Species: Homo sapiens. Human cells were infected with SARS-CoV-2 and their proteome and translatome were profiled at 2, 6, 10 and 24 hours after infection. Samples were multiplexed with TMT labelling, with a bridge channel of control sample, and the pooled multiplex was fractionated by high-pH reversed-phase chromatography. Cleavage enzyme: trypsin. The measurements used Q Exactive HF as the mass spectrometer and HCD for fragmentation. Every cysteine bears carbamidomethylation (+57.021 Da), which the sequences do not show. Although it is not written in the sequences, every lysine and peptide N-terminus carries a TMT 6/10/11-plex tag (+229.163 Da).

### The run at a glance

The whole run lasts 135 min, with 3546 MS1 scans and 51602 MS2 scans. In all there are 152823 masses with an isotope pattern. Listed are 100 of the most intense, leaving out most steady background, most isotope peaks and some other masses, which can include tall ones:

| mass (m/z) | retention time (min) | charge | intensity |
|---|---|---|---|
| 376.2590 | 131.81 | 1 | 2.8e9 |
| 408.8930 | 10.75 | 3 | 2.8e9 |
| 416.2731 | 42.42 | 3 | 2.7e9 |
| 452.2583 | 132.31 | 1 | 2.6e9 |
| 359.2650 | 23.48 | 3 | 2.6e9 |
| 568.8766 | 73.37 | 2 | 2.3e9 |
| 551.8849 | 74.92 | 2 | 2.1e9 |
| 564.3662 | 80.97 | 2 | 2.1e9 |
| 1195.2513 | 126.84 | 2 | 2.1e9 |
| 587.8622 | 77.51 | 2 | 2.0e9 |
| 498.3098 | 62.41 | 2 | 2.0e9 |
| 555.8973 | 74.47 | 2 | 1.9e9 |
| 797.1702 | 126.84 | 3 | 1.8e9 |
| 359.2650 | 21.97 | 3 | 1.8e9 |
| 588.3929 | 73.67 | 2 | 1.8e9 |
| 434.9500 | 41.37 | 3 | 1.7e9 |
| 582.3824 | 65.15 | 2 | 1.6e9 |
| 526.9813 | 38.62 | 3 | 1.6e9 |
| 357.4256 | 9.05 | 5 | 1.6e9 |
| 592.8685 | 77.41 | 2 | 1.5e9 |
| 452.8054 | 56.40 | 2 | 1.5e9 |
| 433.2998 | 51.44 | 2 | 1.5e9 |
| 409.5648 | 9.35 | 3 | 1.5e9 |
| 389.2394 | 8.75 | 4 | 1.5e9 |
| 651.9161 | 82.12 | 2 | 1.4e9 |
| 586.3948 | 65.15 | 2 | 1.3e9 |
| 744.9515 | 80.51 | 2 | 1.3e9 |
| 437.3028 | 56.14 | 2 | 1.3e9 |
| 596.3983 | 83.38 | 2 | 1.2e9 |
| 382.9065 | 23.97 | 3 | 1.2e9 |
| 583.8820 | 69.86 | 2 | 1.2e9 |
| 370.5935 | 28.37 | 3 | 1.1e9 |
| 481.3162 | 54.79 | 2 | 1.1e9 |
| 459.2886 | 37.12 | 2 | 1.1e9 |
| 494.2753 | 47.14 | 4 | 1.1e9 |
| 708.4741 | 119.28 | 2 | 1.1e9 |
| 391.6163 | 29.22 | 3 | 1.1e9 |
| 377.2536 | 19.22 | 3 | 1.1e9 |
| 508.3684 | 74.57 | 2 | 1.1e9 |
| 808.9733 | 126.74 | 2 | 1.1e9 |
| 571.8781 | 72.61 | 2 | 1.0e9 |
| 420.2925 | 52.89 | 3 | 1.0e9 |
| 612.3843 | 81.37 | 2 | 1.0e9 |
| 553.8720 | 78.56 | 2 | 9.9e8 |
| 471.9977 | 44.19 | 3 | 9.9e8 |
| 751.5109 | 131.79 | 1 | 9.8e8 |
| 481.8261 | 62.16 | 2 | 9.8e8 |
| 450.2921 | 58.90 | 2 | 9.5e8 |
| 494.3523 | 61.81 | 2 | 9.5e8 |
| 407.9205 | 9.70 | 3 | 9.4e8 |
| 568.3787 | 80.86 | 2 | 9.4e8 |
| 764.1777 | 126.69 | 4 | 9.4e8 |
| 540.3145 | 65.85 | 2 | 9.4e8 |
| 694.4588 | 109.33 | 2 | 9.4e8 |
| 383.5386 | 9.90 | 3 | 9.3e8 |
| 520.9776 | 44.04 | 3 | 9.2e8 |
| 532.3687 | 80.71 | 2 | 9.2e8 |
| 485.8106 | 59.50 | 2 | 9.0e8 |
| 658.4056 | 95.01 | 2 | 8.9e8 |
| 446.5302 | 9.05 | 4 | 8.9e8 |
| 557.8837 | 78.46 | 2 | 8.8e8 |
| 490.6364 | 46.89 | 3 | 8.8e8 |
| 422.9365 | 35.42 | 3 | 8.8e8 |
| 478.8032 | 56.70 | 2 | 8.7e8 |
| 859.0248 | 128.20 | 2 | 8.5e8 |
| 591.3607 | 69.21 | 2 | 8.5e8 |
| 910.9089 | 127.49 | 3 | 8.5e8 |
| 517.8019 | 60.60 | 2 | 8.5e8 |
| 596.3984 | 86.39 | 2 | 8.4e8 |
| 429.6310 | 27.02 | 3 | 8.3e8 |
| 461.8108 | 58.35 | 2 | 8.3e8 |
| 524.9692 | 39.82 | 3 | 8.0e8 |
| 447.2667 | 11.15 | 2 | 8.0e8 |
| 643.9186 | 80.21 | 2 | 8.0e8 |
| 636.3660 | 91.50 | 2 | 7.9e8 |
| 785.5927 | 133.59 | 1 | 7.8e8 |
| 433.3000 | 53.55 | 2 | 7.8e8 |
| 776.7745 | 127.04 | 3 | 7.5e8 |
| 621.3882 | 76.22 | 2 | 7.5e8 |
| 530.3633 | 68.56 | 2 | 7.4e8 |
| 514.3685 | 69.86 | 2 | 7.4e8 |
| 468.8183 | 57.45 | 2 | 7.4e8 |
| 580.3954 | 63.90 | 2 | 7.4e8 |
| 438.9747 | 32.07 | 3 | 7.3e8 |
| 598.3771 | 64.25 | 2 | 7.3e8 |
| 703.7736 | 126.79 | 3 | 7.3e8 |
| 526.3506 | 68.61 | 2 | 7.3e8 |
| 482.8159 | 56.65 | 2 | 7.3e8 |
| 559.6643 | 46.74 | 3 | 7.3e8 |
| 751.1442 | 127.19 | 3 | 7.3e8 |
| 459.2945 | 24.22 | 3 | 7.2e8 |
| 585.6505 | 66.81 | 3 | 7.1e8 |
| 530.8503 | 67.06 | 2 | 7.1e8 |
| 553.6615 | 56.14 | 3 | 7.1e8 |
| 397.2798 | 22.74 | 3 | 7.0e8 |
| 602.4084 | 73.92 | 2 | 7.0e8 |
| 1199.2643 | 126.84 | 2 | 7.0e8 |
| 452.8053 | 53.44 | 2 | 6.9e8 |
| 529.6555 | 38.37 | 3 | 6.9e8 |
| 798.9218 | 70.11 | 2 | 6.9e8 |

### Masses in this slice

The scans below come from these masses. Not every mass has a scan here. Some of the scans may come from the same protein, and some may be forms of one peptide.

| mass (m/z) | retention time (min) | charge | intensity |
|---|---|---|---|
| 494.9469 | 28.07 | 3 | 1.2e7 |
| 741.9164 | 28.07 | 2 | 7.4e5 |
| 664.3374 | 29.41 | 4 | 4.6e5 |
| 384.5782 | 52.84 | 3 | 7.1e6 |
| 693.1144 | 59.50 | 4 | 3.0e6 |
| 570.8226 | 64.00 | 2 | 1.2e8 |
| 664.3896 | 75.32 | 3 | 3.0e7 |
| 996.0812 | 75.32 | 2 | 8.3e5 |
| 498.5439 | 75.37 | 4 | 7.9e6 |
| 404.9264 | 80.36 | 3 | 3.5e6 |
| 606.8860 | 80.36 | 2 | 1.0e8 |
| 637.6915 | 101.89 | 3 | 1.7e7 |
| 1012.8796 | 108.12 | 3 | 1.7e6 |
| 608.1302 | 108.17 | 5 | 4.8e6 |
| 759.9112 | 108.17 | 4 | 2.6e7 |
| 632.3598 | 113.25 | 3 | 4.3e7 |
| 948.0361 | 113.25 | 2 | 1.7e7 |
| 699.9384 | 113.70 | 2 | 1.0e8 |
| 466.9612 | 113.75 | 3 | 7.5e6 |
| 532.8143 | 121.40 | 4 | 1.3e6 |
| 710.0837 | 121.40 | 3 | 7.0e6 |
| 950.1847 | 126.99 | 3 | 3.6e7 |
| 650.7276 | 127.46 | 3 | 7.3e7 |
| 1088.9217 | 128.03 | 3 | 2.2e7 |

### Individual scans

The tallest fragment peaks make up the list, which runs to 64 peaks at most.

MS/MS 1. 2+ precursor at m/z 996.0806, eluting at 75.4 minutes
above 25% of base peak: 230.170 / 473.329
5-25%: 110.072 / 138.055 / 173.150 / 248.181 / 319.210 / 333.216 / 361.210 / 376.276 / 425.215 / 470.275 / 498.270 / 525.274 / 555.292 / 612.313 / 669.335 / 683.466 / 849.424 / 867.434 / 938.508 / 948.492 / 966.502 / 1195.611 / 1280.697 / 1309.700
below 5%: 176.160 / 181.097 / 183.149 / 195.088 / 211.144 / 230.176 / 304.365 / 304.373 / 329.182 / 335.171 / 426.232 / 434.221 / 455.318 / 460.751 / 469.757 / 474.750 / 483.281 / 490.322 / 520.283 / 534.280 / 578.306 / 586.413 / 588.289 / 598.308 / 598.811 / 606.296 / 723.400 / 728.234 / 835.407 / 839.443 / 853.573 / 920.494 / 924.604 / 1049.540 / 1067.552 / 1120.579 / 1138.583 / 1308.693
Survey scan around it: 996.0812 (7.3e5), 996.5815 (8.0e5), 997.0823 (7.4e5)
Suggested sequence: MHGGGPTVTAGLPLPK (99%)
Protein: C-1-tetrahydrofolate synthase, cytoplasmic (MTHFD1, P11586)
What each peak is: 110.072 (immonium H); 183.149 (int LP-CO); 195.088 (int HG); 211.144 (int LP); 230.170 (intact tag); 329.182 (int VTAG); 333.216 (a1); 361.210 (b1); 376.276 (y1); 455.318 (y2-H2O); 470.275 (a2); 473.329 (y2); 474.750 (b8-H2O++); 498.270 (b2); 525.274 (b9-H2O++); 534.280 (b9++); 555.292 (b3); 586.413 (y3); 598.308 (b11++); 598.811 (b11++ isotope); 612.313 (b4); 669.335 (b5); 683.466 (y4); 839.443 (a7); 849.424 (b7-H2O); 853.573 (y6); 867.434 (b7); 924.604 (y7); 938.508 (a8); 948.492 (b8-H2O); 966.502 (b8); 1049.540 (b9-H2O); 1067.552 (b9); 1120.579 (b10-H2O); 1138.583 (b10); 1195.611 (b11); 1280.697 (a12); 1308.693 (b12); 1309.700 (b12 isotope)

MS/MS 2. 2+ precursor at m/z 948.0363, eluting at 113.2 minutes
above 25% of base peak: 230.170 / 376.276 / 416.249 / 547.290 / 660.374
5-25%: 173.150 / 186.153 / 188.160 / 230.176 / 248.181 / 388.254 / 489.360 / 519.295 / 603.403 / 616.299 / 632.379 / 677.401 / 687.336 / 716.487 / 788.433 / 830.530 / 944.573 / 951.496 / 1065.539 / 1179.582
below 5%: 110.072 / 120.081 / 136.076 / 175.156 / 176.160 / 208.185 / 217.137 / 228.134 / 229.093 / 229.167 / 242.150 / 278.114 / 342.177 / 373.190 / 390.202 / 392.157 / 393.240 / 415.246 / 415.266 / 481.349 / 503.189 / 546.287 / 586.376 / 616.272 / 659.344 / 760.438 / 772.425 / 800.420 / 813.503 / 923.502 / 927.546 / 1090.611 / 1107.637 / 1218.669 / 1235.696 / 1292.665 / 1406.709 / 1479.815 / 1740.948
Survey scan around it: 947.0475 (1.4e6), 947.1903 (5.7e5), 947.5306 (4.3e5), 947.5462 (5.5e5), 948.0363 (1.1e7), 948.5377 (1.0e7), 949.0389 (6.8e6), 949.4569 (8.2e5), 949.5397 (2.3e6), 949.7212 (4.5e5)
Suggested sequence: WMIQYNNLNLK (99%)
Protein: C-1-tetrahydrofolate synthase, cytoplasmic (MTHFD1, P11586)
What each peak is: 136.076 (immonium Y); 228.134 (int NL); 229.093 (int NN); 230.170 (intact tag); 242.150 (int IQ); 278.114 (int YN); 342.177 (int NNL); 373.190 (int MIQ); 376.276 (y1); 388.254 (a1); 392.157 (int YNN); 416.249 (b1); 489.360 (y2); 519.295 (a2); 547.290 (b2); 586.376 (y3-NH3); 603.403 (y3); 632.379 (a3); 660.374 (b3); 716.487 (y4); 760.438 (a4); 788.433 (b4); 813.503 (y5-NH3); 830.530 (y5); 923.502 (a5); 927.546 (y6-NH3); 944.573 (y6); 951.496 (b5); 1065.539 (b6); 1090.611 (y7-NH3); 1107.637 (y7); 1179.582 (b7); 1218.669 (y8-NH3); 1235.696 (y8); 1292.665 (b8); 1406.709 (b9); 1479.815 (y10)

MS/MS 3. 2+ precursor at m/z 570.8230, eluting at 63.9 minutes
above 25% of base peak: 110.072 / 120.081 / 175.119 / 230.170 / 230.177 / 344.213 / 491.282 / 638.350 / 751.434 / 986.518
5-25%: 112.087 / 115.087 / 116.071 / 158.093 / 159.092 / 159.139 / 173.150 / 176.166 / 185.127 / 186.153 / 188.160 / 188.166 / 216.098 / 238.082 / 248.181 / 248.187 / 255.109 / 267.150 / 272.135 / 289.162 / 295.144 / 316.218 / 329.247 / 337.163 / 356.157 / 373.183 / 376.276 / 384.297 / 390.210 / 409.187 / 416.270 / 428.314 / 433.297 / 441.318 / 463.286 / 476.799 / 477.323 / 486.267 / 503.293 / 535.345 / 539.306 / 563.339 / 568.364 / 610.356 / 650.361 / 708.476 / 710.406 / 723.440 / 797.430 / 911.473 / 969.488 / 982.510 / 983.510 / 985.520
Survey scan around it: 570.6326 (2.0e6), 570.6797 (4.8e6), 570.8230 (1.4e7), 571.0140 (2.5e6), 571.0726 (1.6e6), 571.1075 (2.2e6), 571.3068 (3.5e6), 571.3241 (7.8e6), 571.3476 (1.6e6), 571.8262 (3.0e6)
Suggested sequence: NFFLTNR (99%)
Protein: Calpain-2 catalytic subunit (CAPN2, P17655)
What each peak is: 112.087 (immonium R-NH3); 120.081 (immonium F); 158.093 (y1-NH3); 175.119 (y1); 216.098 (int TN); 230.170 (intact tag); 267.150 (int FF-CO); 272.135 (y2-NH3); 289.162 (y2); 295.144 (int FF); 316.218 (a1); 344.213 (b1); 373.183 (y3-NH3); 390.210 (y3); 463.286 (a2); 486.267 (y4-NH3); 491.282 (b2); 503.293 (y4); 610.356 (a3); 638.350 (b3); 650.361 (y5); 723.440 (a4); 751.434 (b4); 797.430 (y6)

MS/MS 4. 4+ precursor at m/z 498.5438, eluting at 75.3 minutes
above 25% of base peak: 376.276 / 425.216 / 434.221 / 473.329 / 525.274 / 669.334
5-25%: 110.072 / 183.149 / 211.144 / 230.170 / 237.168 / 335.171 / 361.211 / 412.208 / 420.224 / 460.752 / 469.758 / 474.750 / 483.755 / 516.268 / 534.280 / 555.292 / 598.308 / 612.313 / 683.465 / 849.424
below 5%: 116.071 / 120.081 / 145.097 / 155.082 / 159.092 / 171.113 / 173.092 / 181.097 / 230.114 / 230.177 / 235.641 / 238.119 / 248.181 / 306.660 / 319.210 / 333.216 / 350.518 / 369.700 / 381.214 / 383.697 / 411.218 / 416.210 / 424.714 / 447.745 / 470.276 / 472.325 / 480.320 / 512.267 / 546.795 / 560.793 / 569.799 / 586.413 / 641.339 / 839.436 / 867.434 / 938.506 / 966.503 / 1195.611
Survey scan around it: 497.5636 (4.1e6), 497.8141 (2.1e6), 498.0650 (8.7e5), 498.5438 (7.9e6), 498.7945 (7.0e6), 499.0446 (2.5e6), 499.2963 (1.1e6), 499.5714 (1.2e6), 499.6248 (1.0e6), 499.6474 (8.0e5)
Same neutral mass as scan 1, in a different charge state and at about the same time. Shared peaks include that scan's b8, b9++, b11, b11++, y1, y2, y3 and y4.
Suggested sequence: MHGGGPTVTAGLPLPK (99%)
Protein: C-1-tetrahydrofolate synthase, cytoplasmic (MTHFD1, P11586)
What each peak is: 110.072 (immonium H); 145.097 (int TA-CO); 155.082 (int GP); 171.113 (int GL); 173.092 (int TA); 183.149 (int LP-CO); 211.144 (int LP); 230.114 (int TAG); 230.170 (intact tag); 237.168 (y2++); 306.660 (b4++); 333.216 (a1); 335.171 (b5++); 361.211 (b1); 376.276 (y1); 383.697 (b6++); 425.216 (b7-H2O++); 434.221 (b7++); 470.276 (a2); 473.329 (y2); 474.750 (b8-H2O++); 483.755 (b8++); 525.274 (b9-H2O++); 534.280 (b9++); 555.292 (b3); 560.793 (b10-H2O++); 569.799 (b10++); 586.413 (y3); 598.308 (b11++); 612.313 (b4); 641.339 (a5); 669.334 (b5); 683.465 (y4); 839.436 (a7); 849.424 (b7-H2O); 867.434 (b7); 938.506 (a8); 966.503 (b8); 1195.611 (b11)

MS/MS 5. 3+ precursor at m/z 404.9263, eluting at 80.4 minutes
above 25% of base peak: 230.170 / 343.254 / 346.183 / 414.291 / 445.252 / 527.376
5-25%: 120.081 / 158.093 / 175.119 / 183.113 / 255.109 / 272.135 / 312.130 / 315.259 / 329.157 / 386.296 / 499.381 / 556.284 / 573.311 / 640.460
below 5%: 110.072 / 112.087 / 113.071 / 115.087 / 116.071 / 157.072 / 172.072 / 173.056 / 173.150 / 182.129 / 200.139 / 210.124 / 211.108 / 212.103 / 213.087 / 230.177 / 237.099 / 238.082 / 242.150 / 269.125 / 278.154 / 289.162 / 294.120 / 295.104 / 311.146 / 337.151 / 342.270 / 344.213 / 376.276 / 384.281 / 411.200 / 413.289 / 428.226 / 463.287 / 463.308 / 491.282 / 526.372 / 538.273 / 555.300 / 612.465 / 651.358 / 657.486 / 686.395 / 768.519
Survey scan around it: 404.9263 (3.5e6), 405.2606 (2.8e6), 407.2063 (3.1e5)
Suggested sequence: LAILQVGNR (99%)
Protein: C-1-tetrahydrofolate synthase, cytoplasmic (MTHFD1, P11586)
What each peak is: 112.087 (immonium R-NH3); 158.093 (y1-NH3); 172.072 (int GN); 175.119 (y1); 230.170 (intact tag); 242.150 (int LQ); 272.135 (y2-NH3); 289.162 (y2); 315.259 (a1); 329.157 (y3-NH3); 343.254 (b1); 346.183 (y3); 386.296 (a2); 414.291 (b2); 428.226 (y4-NH3); 445.252 (y4); 499.381 (a3); 527.376 (b3); 556.284 (y5-NH3); 573.311 (y5); 612.465 (a4); 640.460 (b4); 686.395 (y6); 768.519 (b5)

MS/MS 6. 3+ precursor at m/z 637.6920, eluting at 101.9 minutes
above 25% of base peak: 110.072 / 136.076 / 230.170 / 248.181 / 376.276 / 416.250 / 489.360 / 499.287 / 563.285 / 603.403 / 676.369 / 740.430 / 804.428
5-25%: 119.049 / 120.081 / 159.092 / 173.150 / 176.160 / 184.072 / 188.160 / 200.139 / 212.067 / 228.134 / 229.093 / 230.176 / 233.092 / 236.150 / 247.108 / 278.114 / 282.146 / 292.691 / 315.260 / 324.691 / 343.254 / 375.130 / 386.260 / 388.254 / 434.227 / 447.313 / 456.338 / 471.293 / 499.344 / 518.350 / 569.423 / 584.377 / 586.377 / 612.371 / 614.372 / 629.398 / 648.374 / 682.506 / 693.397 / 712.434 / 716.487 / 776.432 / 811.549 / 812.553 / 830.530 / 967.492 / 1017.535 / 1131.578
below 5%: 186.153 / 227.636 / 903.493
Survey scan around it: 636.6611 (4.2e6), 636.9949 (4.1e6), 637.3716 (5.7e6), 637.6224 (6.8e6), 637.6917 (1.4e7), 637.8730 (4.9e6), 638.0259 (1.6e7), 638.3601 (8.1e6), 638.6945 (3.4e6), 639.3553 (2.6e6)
Compared with scan 2, this peptide measures about 16.00 Da heavier. Shared peaks include that scan's b1, y1, y2, y3, y4 and y5. Moved by the same mass: that scan's b2 to 563.285, b3 to 676.369, b4 to 804.428, b5 to 967.492.
Suggested sequence: WM(ox)IQYNNLNLK (99%)
Protein: C-1-tetrahydrofolate synthase, cytoplasmic (MTHFD1, P11586)
What each peak is: 136.076 (immonium Y); 159.092 (immonium W); 200.139 (int NL-CO); 228.134 (int NL); 229.093 (int NN); 230.170 (intact tag); 278.114 (int YN); 376.276 (y1); 388.254 (a1); 416.250 (b1); 489.360 (y2); 499.287 (b2-CH4SO); 563.285 (b2); 586.377 (y3-NH3); 603.403 (y3); 612.371 (b3-CH4SO); 648.374 (a3); 676.369 (b3); 716.487 (y4); 740.430 (b4-CH4SO); 776.432 (a4); 804.428 (b4); 830.530 (y5); 903.493 (b5-CH4SO); 967.492 (b5); 1017.535 (b6-CH4SO); 1131.578 (b7-CH4SO)

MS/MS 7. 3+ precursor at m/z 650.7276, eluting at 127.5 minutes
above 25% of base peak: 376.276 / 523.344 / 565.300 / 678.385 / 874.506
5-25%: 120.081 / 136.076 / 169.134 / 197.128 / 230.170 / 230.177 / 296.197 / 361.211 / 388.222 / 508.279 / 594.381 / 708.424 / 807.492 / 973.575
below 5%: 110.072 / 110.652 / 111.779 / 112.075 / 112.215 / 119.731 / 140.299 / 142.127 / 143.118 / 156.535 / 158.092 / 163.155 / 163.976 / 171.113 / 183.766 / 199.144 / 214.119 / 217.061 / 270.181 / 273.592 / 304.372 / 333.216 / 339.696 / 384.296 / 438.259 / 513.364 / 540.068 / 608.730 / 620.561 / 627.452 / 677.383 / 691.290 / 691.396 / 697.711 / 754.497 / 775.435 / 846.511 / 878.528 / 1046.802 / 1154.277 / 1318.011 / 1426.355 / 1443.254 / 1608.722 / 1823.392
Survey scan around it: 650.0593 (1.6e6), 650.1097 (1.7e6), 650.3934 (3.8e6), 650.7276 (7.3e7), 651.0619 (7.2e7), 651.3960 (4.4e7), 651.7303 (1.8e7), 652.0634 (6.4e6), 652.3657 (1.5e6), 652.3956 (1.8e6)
Suggested sequence: MFGIPVVVAVNAFK (99%)
Protein: C-1-tetrahydrofolate synthase, cytoplasmic (MTHFD1, P11586)
What each peak is: 120.081 (immonium F); 143.118 (int GI-CO); 169.134 (int PV-CO); 171.113 (int GI); 197.128 (int PV); 199.144 (int VV); 214.119 (int VN); 230.170 (intact tag); 270.181 (int VVA); 296.197 (int PVV); 333.216 (a1); 361.211 (b1); 376.276 (y1); 508.279 (b2); 523.344 (y2); 565.300 (b3); 594.381 (y3); 678.385 (b4); 691.396 (y4-NH3); 708.424 (y4); 775.435 (b5); 807.492 (y5); 846.511 (a6); 874.506 (b6); 878.528 (y6); 973.575 (b7)

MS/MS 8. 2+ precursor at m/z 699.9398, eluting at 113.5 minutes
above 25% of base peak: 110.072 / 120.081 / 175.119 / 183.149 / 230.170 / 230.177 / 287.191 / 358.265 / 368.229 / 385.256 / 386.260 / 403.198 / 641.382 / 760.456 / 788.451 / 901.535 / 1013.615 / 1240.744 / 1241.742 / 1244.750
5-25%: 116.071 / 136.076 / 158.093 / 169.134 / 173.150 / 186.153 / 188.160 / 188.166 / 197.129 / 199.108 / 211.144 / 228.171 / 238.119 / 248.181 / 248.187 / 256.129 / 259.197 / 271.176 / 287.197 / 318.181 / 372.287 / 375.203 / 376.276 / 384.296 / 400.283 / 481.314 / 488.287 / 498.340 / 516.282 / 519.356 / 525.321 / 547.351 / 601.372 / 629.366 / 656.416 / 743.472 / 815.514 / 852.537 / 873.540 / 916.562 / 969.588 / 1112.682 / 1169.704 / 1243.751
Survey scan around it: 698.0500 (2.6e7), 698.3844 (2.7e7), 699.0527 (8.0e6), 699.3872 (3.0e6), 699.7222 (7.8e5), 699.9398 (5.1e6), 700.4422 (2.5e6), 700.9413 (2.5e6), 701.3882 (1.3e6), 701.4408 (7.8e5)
Suggested sequence: GVPTGFILPIR (99%)
Protein: C-1-tetrahydrofolate synthase, cytoplasmic (MTHFD1, P11586)
What each peak is: 120.081 (immonium F); 158.093 (y1-NH3); 169.134 (int VP-CO); 175.119 (y1); 183.149 (int LP-CO); 197.129 (int VP); 199.108 (int PT); 211.144 (int LP); 230.170 (intact tag); 238.119 (int PTG-H2O); 256.129 (int PTG); 259.197 (a1); 271.176 (y2-NH3); 287.191 (b1); 318.181 (int GFI); 358.265 (a2); 368.229 (y3-NH3); 385.256 (y3); 386.260 (b2); 403.198 (int PTGF); 481.314 (y4-NH3); 498.340 (y4); 516.282 (int PTGFI); 629.366 (int PTGFIL); 641.382 (b5); 760.456 (a6); 788.451 (b6); 815.514 (y7); 873.540 (a7); 901.535 (b7); 916.562 (y8); 1013.615 (y9); 1112.682 (y10)

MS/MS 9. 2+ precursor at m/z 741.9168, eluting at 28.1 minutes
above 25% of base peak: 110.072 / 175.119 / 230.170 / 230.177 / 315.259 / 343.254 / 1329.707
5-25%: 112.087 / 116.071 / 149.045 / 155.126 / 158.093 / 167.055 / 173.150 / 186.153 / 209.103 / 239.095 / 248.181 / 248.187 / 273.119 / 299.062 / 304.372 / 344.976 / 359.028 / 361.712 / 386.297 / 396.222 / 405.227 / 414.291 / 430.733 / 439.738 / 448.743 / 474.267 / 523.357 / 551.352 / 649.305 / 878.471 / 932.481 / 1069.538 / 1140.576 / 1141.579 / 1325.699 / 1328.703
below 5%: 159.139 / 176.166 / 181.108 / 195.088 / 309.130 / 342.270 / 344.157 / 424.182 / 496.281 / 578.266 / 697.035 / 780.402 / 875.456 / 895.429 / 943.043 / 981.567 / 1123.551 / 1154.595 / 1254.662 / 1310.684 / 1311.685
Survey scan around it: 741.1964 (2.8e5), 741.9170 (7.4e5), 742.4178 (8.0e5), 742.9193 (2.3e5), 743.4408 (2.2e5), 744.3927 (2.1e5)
Suggested sequence: IAHGNSSIIADR (99%)
Protein: C-1-tetrahydrofolate synthase, cytoplasmic (MTHFD1, P11586)
What each peak is: 110.072 (immonium H); 112.087 (immonium R-NH3); 158.093 (y1-NH3); 175.119 (y1); 181.108 (int AH-CO); 195.088 (int HG); 209.103 (int AH); 230.170 (intact tag); 273.119 (y2-NH3); 309.130 (int HGN); 315.259 (a1); 343.254 (b1); 344.157 (y3-NH3); 386.297 (a2); 396.222 (b6-H2O++); 405.227 (b6++); 414.291 (b2); 439.738 (b7-H2O++); 448.743 (b7++); 474.267 (y4); 496.281 (b8-H2O++); 523.357 (a3); 551.352 (b3); 875.456 (y8); 878.471 (b7-H2O); 932.481 (y9); 1069.538 (y10); 1123.551 (y11-NH3); 1140.576 (y11)

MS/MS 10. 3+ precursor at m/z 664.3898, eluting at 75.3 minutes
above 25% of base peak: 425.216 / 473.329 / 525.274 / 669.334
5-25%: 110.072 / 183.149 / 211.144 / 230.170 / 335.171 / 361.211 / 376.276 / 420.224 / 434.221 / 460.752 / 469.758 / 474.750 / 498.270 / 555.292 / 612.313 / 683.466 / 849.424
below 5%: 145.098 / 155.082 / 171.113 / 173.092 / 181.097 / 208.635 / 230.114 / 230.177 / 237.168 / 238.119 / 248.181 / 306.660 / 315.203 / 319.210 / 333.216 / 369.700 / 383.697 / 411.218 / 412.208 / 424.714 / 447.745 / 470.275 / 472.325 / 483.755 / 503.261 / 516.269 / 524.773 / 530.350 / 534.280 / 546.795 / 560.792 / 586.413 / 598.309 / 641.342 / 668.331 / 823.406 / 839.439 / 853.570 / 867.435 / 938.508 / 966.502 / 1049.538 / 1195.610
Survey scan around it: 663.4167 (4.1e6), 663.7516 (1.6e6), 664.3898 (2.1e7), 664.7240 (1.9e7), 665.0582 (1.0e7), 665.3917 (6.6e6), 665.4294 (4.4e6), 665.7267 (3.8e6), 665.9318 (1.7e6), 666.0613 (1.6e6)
The same neutral mass as scan 1, at another charge and at about the same time. The peaks in common include scan 1's b9++, b11, b11++, y1, y2, y3, y4 and y6.
Suggested sequence: MHGGGPTVTAGLPLPK (99%)
Protein: C-1-tetrahydrofolate synthase, cytoplasmic (MTHFD1, P11586)
What each peak is: 110.072 (immonium H); 145.098 (int TA-CO); 155.082 (int GP); 171.113 (int GL); 173.092 (int TA); 183.149 (int LP-CO); 211.144 (int LP); 230.114 (int TAG); 230.170 (intact tag); 237.168 (y2++); 306.660 (b4++); 333.216 (a1); 335.171 (b5++); 361.211 (b1); 376.276 (y1); 383.697 (b6++); 425.216 (b7-H2O++); 434.221 (b7++); 470.275 (a2); 473.329 (y2); 474.750 (b8-H2O++); 483.755 (b8++); 498.270 (b2); 525.274 (b9-H2O++); 534.280 (b9++); 555.292 (b3); 560.792 (b10-H2O++); 586.413 (y3); 598.309 (b11++); 612.313 (b4); 641.342 (a5); 669.334 (b5); 683.466 (y4); 839.439 (a7); 849.424 (b7-H2O); 853.570 (y6); 867.435 (b7); 938.508 (a8); 966.502 (b8); 1049.538 (b9-H2O); 1195.610 (b11)

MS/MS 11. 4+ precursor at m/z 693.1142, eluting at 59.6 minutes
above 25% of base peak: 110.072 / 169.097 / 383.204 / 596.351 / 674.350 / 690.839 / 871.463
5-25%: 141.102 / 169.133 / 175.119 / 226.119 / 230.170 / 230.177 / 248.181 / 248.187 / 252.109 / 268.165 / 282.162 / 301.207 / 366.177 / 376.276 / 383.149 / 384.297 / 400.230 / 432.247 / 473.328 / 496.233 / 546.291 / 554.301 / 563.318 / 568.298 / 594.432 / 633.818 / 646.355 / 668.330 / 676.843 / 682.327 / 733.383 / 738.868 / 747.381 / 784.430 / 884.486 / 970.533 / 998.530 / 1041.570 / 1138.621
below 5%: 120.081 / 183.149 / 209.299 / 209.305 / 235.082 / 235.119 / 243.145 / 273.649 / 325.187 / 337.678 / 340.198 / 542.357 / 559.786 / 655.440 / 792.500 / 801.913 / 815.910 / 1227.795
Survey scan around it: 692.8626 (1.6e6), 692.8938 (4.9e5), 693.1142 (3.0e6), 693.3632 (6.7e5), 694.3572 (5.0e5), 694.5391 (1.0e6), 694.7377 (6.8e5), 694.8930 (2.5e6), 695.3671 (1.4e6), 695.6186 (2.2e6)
Suggested sequence: AMNQPLNHMNLHPAVSSTPVPQR with an M+1 precursor (99%)
Protein: WW domain-containing transcription regulator protein 1 (WWTR1, Q9GZV5)
What each peak is: 110.072 (immonium H); 141.102 (int PA-CO); 169.097 (int PA); 175.119 (y1); 226.119 (int QP); 230.170 (intact tag); 235.119 (int HP); 252.109 (int NH); 268.165 (int PAV); 301.207 (b1); 325.187 (int PLN); 340.198 (y6-H2O++); 383.149 (int NHM); 383.204 (y3-NH3); 400.230 (y3); 432.247 (b2); 496.233 (int LNHM); 546.291 (b3); 559.786 (b8-NH3++); 568.298 (b8++); 596.351 (y5); 633.818 (b9++); 646.355 (a4); 674.350 (b4); 682.327 (b10-NH3++); 690.839 (b10++); 738.868 (b11-NH3++); 747.381 (b11++); 784.430 (y7); 815.910 (b12++); 871.463 (y8); 884.486 (b6); 970.533 (y9); 998.530 (b7); 1041.570 (y10); 1138.621 (y11)

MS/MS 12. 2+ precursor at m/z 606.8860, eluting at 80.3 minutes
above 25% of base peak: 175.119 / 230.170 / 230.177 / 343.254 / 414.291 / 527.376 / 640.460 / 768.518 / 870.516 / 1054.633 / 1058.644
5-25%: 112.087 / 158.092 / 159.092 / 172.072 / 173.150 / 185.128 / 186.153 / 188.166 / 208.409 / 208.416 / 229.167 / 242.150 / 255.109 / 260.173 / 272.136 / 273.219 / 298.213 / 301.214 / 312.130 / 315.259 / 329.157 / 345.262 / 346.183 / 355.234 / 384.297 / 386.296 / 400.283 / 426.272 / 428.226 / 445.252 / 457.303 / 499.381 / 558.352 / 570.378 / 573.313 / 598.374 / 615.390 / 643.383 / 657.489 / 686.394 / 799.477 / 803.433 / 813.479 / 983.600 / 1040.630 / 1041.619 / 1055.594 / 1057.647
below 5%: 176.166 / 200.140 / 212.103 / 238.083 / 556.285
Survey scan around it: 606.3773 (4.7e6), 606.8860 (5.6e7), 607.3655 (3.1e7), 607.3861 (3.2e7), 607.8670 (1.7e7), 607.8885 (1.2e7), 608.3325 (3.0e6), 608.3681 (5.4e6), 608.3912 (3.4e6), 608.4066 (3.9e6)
The same neutral mass as scan 5, in a different charge state and at about the same time. The peaks in common include scan 5's b3, b4, b5, y1, y3, y4, y5 and y6.
Suggested sequence: LAILQVGNR (99%)
Protein: C-1-tetrahydrofolate synthase, cytoplasmic (MTHFD1, P11586)
What each peak is: 112.087 (immonium R-NH3); 158.092 (y1-NH3); 172.072 (int GN); 175.119 (y1); 185.128 (int AI); 230.170 (intact tag); 242.150 (int LQ); 272.136 (y2-NH3); 298.213 (int AIL); 315.259 (a1); 329.157 (y3-NH3); 343.254 (b1); 346.183 (y3); 355.234 (int ILQ); 386.296 (a2); 414.291 (b2); 426.272 (int AILQ); 428.226 (y4-NH3); 445.252 (y4); 499.381 (a3); 527.376 (b3); 556.285 (y5-NH3); 573.313 (y5); 598.374 (precursor-NH3++); 640.460 (b4); 686.394 (y6); 768.518 (b5); 799.477 (y7); 870.516 (y8)

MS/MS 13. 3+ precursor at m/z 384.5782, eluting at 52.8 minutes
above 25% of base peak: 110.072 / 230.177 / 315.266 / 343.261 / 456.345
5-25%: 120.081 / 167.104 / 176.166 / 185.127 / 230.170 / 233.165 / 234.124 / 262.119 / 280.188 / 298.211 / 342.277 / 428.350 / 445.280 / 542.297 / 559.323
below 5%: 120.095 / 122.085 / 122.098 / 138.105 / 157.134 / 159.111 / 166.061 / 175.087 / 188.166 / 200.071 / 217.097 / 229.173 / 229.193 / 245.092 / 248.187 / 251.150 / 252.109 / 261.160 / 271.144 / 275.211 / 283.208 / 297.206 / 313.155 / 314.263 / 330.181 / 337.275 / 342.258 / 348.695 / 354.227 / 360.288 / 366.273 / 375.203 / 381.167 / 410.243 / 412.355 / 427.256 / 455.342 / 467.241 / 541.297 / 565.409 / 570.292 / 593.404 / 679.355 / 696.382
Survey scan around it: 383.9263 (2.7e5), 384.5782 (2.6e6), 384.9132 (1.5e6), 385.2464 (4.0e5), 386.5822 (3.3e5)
Suggested sequence: no confident match

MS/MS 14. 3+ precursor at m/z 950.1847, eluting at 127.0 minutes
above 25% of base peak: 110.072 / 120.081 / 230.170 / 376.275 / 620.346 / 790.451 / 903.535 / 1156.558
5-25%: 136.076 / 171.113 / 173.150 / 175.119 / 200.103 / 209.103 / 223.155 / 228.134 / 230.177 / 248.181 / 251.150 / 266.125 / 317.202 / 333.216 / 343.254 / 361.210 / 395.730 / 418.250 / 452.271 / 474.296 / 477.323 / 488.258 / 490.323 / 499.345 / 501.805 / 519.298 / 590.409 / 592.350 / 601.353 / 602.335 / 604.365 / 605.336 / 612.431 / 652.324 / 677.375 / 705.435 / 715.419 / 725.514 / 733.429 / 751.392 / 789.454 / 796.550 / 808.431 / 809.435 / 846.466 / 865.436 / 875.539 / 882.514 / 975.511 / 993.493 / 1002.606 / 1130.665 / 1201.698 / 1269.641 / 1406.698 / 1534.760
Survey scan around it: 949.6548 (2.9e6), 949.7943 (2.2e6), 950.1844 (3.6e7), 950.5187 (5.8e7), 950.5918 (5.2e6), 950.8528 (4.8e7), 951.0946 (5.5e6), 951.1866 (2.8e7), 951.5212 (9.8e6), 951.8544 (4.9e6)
Suggested sequence: STTTIGLVQALGAHLYQNVFACVR (99%)
Protein: C-1-tetrahydrofolate synthase, cytoplasmic (MTHFD1, P11586)
What each peak is: 110.072 (immonium H); 120.081 (immonium F); 136.076 (immonium Y); 171.113 (int IG); 175.119 (y1); 200.103 (int QA); 209.103 (int AH); 223.155 (int HL-CO); 228.134 (int VQ); 230.170 (intact tag); 251.150 (int HL); 266.125 (int GAH); 317.202 (b1); 418.250 (b2); 519.298 (b3); 592.350 (a4); 602.335 (b4-H2O); 620.346 (b4); 652.324 (y5); 705.435 (a5); 715.419 (b5-H2O); 733.429 (b5); 751.392 (y6); 790.451 (b6); 865.436 (y7); 875.539 (a7); 903.535 (b7); 993.493 (y8); 1002.606 (b8); 1130.665 (b9); 1156.558 (y9); 1201.698 (b10); 1269.641 (y10); 1406.698 (y11); 1534.760 (y13)

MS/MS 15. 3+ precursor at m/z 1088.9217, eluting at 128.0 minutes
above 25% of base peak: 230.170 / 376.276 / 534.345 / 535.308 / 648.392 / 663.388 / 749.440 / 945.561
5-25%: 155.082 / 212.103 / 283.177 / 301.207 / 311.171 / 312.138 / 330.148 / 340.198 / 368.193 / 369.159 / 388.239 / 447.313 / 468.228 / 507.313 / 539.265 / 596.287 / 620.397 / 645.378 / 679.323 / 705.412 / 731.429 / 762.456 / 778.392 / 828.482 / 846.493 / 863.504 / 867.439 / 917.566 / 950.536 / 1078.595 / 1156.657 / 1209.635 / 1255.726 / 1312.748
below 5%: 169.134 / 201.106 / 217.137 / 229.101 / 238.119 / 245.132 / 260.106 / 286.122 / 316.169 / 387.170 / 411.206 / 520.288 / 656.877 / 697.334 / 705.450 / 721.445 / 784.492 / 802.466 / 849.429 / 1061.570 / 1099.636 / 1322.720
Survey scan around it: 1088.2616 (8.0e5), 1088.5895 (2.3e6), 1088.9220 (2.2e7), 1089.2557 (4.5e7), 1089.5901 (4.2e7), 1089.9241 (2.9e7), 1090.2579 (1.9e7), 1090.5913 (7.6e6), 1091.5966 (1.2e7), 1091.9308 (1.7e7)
Suggested sequence: ASFITPVPGGVGPMTVAMLMQSTVESAK (99%)
Protein: C-1-tetrahydrofolate synthase, cytoplasmic (MTHFD1, P11586)
What each peak is: 155.082 (int PG); 201.106 (int PM-CO); 212.103 (int PGG); 217.137 (int ML-CO); 229.101 (int PM); 230.170 (intact tag); 245.132 (int ML); 260.106 (int MQ); 286.122 (int GPM); 301.207 (b1); 311.171 (int VPGG); 312.138 (int PMT-H2O); 316.169 (int AML); 330.148 (int PMT); 368.193 (int PGGVG); 376.276 (y1); 387.170 (int GPMT); 388.239 (b2); 447.313 (y2); 507.313 (a3); 534.345 (y3); 535.308 (b3); 620.397 (a4); 645.378 (y4-H2O); 648.392 (b4); 663.388 (y4); 721.445 (a5); 731.429 (b5-H2O); 749.440 (b5); 762.456 (y5); 828.482 (b6-H2O); 846.493 (b6); 863.504 (y6); 917.566 (a7); 945.561 (b7); 950.536 (y7); 1061.570 (y8-NH3); 1078.595 (y8); 1099.636 (b9); 1156.657 (b10); 1209.635 (y9); 1255.726 (b11); 1312.748 (b12); 1322.720 (y10)

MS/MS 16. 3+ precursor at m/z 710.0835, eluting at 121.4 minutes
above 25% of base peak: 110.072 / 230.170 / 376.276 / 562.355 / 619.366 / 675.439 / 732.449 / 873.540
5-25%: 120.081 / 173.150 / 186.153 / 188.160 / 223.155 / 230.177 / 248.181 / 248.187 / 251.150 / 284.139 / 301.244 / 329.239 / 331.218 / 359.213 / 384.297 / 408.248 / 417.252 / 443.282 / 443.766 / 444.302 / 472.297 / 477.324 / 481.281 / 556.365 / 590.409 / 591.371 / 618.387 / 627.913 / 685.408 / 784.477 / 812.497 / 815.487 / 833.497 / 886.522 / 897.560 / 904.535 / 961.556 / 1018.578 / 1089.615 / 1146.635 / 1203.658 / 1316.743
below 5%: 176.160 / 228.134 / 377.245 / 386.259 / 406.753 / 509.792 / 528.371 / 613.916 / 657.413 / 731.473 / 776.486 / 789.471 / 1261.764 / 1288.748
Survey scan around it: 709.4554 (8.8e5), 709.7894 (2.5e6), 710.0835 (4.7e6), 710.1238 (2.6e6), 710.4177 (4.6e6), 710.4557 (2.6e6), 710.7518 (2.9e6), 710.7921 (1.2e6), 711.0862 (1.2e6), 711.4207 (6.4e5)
Suggested sequence: ELFLTAGGAGGLHLWK (99%)
Protein: Dynein axonemal assembly factor 10 (DNAAF10, Q96MX6)
What each peak is: 110.072 (immonium H); 120.081 (immonium F); 223.155 (int LH-CO); 228.134 (int GGL); 230.170 (intact tag); 251.150 (int LH); 331.218 (a1); 359.213 (b1); 376.276 (y1); 406.753 (y4++); 444.302 (a2); 472.297 (b2); 562.355 (y2); 591.371 (a3); 619.366 (b3); 675.439 (y3); 732.449 (b4); 812.497 (y4); 815.487 (b5-H2O); 833.497 (b5); 886.522 (b6-H2O); 904.535 (b6); 961.556 (b7); 1018.578 (b8); 1089.615 (b9); 1146.635 (b10); 1203.658 (b11); 1288.748 (a12); 1316.743 (b12)
Likely interfering peptide: VNLEVIKPWITK (3+, m/z 709.79): 443.282 (b2); 477.324 (y2); 556.365 (b3); 590.409 (y3); 685.408 (b4); 776.486 (y4); 784.477 (b5); 873.540 (y5); 897.560 (b6)

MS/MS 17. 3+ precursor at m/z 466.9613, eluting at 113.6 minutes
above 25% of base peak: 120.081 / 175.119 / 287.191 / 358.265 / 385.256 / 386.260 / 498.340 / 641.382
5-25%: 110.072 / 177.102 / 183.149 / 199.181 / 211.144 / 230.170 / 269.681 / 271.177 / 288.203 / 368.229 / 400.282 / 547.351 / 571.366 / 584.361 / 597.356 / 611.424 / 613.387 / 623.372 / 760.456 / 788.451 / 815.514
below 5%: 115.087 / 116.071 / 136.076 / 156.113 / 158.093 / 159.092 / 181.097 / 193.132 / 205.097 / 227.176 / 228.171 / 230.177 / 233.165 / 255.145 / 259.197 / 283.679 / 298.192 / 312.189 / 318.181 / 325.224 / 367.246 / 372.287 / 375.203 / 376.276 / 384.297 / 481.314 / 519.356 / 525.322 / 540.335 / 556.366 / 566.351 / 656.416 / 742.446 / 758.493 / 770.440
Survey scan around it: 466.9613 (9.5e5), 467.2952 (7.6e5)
Same neutral mass as scan 8, at another charge and at about the same time. Shared peaks include that scan's b1, b2, b5, b6, y1, y3, y4 and y7.
Suggested sequence: GVPTGFILPIR (99%)
Protein: C-1-tetrahydrofolate synthase, cytoplasmic (MTHFD1, P11586)
What each peak is: 120.081 (immonium F); 158.093 (y1-NH3); 175.119 (y1); 177.102 (int GF-CO); 183.149 (int LP-CO); 193.132 (y3++); 199.181 (int IL-CO); 205.097 (int GF); 211.144 (int LP); 227.176 (int IL); 230.170 (intact tag); 259.197 (a1); 271.177 (y2-NH3); 287.191 (b1); 288.203 (y2); 318.181 (int GFI); 358.265 (a2); 367.246 (y3-H2O); 368.229 (y3-NH3); 385.256 (y3); 386.260 (b2); 481.314 (y4-NH3); 498.340 (y4); 556.366 (a4); 566.351 (b4-H2O); 584.361 (b4); 611.424 (y5); 613.387 (a5); 623.372 (b5-H2O); 641.382 (b5); 758.493 (y6); 760.456 (a6); 770.440 (b6-H2O); 788.451 (b6); 815.514 (y7)

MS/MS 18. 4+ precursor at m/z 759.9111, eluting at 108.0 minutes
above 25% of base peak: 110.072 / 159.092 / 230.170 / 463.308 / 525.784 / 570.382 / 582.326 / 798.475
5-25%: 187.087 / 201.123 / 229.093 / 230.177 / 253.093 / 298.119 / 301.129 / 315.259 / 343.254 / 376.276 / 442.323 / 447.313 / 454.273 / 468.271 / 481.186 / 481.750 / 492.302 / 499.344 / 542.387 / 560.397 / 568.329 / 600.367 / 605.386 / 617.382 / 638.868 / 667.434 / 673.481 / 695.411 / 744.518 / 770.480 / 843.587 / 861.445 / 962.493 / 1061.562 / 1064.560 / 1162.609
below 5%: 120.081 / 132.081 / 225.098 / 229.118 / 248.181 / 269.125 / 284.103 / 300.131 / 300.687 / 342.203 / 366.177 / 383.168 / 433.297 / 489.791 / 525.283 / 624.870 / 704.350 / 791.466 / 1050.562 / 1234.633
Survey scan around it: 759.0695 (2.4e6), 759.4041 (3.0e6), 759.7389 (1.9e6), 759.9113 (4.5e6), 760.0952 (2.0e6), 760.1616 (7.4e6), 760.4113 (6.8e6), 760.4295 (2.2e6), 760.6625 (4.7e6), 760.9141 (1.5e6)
Suggested sequence: IVGAPMHDLLLWNNATVTTCHSK (99%)
Protein: C-1-tetrahydrofolate synthase, cytoplasmic (MTHFD1, P11586)
What each peak is: 110.072 (immonium H); 159.092 (immonium W); 201.123 (int TV); 225.098 (int HS); 229.093 (int NN); 229.118 (int DL); 230.170 (intact tag); 253.093 (int HD); 300.131 (int NNA); 300.687 (y3++); 301.129 (int WN); 315.259 (a1); 342.203 (int DLL); 343.254 (b1); 366.177 (int HDL); 376.276 (y1); 442.323 (b2); 463.308 (y2); 468.271 (b7++); 481.186 (int PMHD); 481.750 (y6++); 499.344 (b3); 525.784 (b8++); 542.387 (a4); 570.382 (b4); 582.326 (b9++); 600.367 (y3); 638.868 (b10++); 667.434 (b5); 695.411 (b11++); 770.480 (a6); 798.475 (b6); 861.445 (y5); 962.493 (y6); 1050.562 (b8); 1061.562 (y7); 1162.609 (y8)

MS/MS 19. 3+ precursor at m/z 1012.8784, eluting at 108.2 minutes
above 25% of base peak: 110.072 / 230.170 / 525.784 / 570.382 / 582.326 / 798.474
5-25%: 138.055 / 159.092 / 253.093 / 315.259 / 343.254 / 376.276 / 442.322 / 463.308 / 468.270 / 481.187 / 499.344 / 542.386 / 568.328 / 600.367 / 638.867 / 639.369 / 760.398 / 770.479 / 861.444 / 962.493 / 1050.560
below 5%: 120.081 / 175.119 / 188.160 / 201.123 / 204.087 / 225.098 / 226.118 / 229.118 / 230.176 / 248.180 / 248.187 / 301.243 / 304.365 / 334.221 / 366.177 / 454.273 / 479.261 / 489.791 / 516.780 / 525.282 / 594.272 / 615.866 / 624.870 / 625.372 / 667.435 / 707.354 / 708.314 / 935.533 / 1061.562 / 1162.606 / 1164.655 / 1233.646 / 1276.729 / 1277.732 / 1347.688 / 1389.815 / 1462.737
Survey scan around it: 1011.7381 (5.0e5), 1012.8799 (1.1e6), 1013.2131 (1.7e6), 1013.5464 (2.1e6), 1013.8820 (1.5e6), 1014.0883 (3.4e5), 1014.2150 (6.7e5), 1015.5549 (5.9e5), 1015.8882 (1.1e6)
The same neutral mass as scan 18, in a different charge state and at about the same time. Shared peaks include that scan's b10++, y1, y2, y3, y5, y6, y7 and y8.
Suggested sequence: IVGAPMHDLLLWNNATVTTCHSK (99%)
Protein: C-1-tetrahydrofolate synthase, cytoplasmic (MTHFD1, P11586)
What each peak is: 110.072 (immonium H); 159.092 (immonium W); 201.123 (int TV); 225.098 (int HS); 226.118 (int GAP); 229.118 (int DL); 230.170 (intact tag); 253.093 (int HD); 315.259 (a1); 343.254 (b1); 366.177 (int HDL); 376.276 (y1); 442.322 (b2); 463.308 (y2); 468.270 (b7++); 479.261 (int HDLL); 481.187 (int PMHD); 499.344 (b3); 516.780 (b8-H2O++); 525.784 (b8++); 542.386 (a4); 570.382 (b4); 582.326 (b9++); 594.272 (int PMHDL); 600.367 (y3); 638.867 (b10++); 639.369 (b10++ isotope); 667.435 (b5); 707.354 (int PMHDLL); 760.398 (y4); 770.479 (a6); 798.474 (b6); 861.444 (y5); 935.533 (b7); 962.493 (y6); 1050.560 (b8); 1061.562 (y7); 1162.606 (y8); 1233.646 (y9); 1276.729 (b10); 1277.732 (b10 isotope); 1347.688 (y10); 1389.815 (b11)

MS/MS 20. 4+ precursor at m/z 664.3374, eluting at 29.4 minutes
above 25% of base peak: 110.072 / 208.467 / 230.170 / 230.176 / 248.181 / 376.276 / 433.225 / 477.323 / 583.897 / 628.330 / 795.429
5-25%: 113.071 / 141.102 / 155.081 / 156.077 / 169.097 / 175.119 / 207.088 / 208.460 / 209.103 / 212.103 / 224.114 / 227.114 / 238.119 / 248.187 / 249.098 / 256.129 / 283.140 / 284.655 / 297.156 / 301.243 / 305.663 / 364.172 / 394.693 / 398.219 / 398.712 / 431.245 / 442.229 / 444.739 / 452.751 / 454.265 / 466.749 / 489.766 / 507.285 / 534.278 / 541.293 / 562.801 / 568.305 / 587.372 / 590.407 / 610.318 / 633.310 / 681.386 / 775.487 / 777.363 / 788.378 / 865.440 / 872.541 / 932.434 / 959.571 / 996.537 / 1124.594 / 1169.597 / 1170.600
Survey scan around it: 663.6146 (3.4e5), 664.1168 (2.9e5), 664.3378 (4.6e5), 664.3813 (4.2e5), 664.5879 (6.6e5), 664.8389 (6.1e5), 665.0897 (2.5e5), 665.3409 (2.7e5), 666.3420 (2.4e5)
Suggested sequence: SHSSPASLQLGTGAGAAGSPAQQHAH (90%)
Protein: WW domain-containing transcription regulator protein 1 (WWTR1, Q9GZV5)
What each peak is: 110.072 (immonium H); 156.077 (y1); 209.103 (y2-H2O); 227.114 (y2); 230.170 (intact tag); 238.119 (int SPA-H2O); 256.129 (int SPA); 297.156 (int PAQ); 305.663 (b4-H2O++); 364.172 (y3); 394.693 (y7++); 398.712 (b6++); 433.225 (b7-H2O++); 442.229 (b7++); 454.265 (b2); 489.766 (b8-H2O++); 541.293 (b3); 562.801 (b9++); 610.318 (b4-H2O); 628.330 (b4); 633.310 (int PAQQHA); 788.378 (y7); 865.440 (b7-H2O); 932.434 (y9); 996.537 (b8); 1124.594 (b9)

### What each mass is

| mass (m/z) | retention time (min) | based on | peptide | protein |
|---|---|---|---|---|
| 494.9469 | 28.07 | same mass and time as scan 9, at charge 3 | IAHGNSSIIADR | MTHFD1 |
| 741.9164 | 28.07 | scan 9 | IAHGNSSIIADR | MTHFD1 |
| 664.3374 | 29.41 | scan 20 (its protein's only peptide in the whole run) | SHSSPASLQLGTGAGAAGSPAQQHAH | WWTR1 (rests on one peptide) |
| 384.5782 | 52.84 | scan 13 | not assigned | - |
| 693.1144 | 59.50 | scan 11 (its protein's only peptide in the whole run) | AMNQPLNHMNLHPAVSSTPVPQR with an M+1 precursor | WWTR1 (rests on one peptide) |
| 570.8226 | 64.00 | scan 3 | NFFLTNR | CAPN2 |
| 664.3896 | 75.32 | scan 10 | MHGGGPTVTAGLPLPK | MTHFD1 |
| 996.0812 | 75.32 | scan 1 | MHGGGPTVTAGLPLPK | MTHFD1 |
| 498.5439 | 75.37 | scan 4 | MHGGGPTVTAGLPLPK | MTHFD1 |
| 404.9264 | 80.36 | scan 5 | LAILQVGNR | MTHFD1 |
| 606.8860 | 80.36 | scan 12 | LAILQVGNR | MTHFD1 |
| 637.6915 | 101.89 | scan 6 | WM(ox)IQYNNLNLK | MTHFD1 |
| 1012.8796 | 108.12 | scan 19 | IVGAPMHDLLLWNNATVTTCHSK | MTHFD1 |
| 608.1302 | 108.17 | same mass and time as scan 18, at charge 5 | IVGAPMHDLLLWNNATVTTCHSK | MTHFD1 |
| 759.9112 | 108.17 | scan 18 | IVGAPMHDLLLWNNATVTTCHSK | MTHFD1 |
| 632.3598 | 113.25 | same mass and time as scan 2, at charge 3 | WMIQYNNLNLK | MTHFD1 |
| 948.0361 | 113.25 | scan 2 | WMIQYNNLNLK | MTHFD1 |
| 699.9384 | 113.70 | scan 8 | GVPTGFILPIR | MTHFD1 |
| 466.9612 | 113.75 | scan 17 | GVPTGFILPIR | MTHFD1 |
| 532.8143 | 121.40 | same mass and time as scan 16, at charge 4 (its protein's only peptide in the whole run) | ELFLTAGGAGGLHLWK | DNAAF10 (rests on one peptide) |
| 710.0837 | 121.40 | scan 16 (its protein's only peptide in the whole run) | ELFLTAGGAGGLHLWK | DNAAF10 (rests on one peptide) |
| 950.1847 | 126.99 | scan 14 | STTTIGLVQALGAHLYQNVFACVR | MTHFD1 |
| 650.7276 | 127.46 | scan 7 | MFGIPVVVAVNAFK | MTHFD1 |
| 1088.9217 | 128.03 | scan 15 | ASFITPVPGGVGPMTVAMLMQSTVESAK | MTHFD1 |

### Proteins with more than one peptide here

- Scans 1, 2, 4, 5, 6, 7, 8, 9, 10, 12, 14, 15, 17, 18 and 19: 9 peptides of C-1-tetrahydrofolate synthase, cytoplasmic (MTHFD1, P11586). These scans cover residues 38-46, 176-198, 265-292, 303-313, 387-410, 642-653, 706-721, 747-760 and 879-889 of its 935 residues.
- Scans 11 and 20: 2 peptides of WW domain-containing transcription regulator protein 1 (WWTR1, Q9GZV5). These scans cover residues 87-112 and 158-180 of its 400 residues.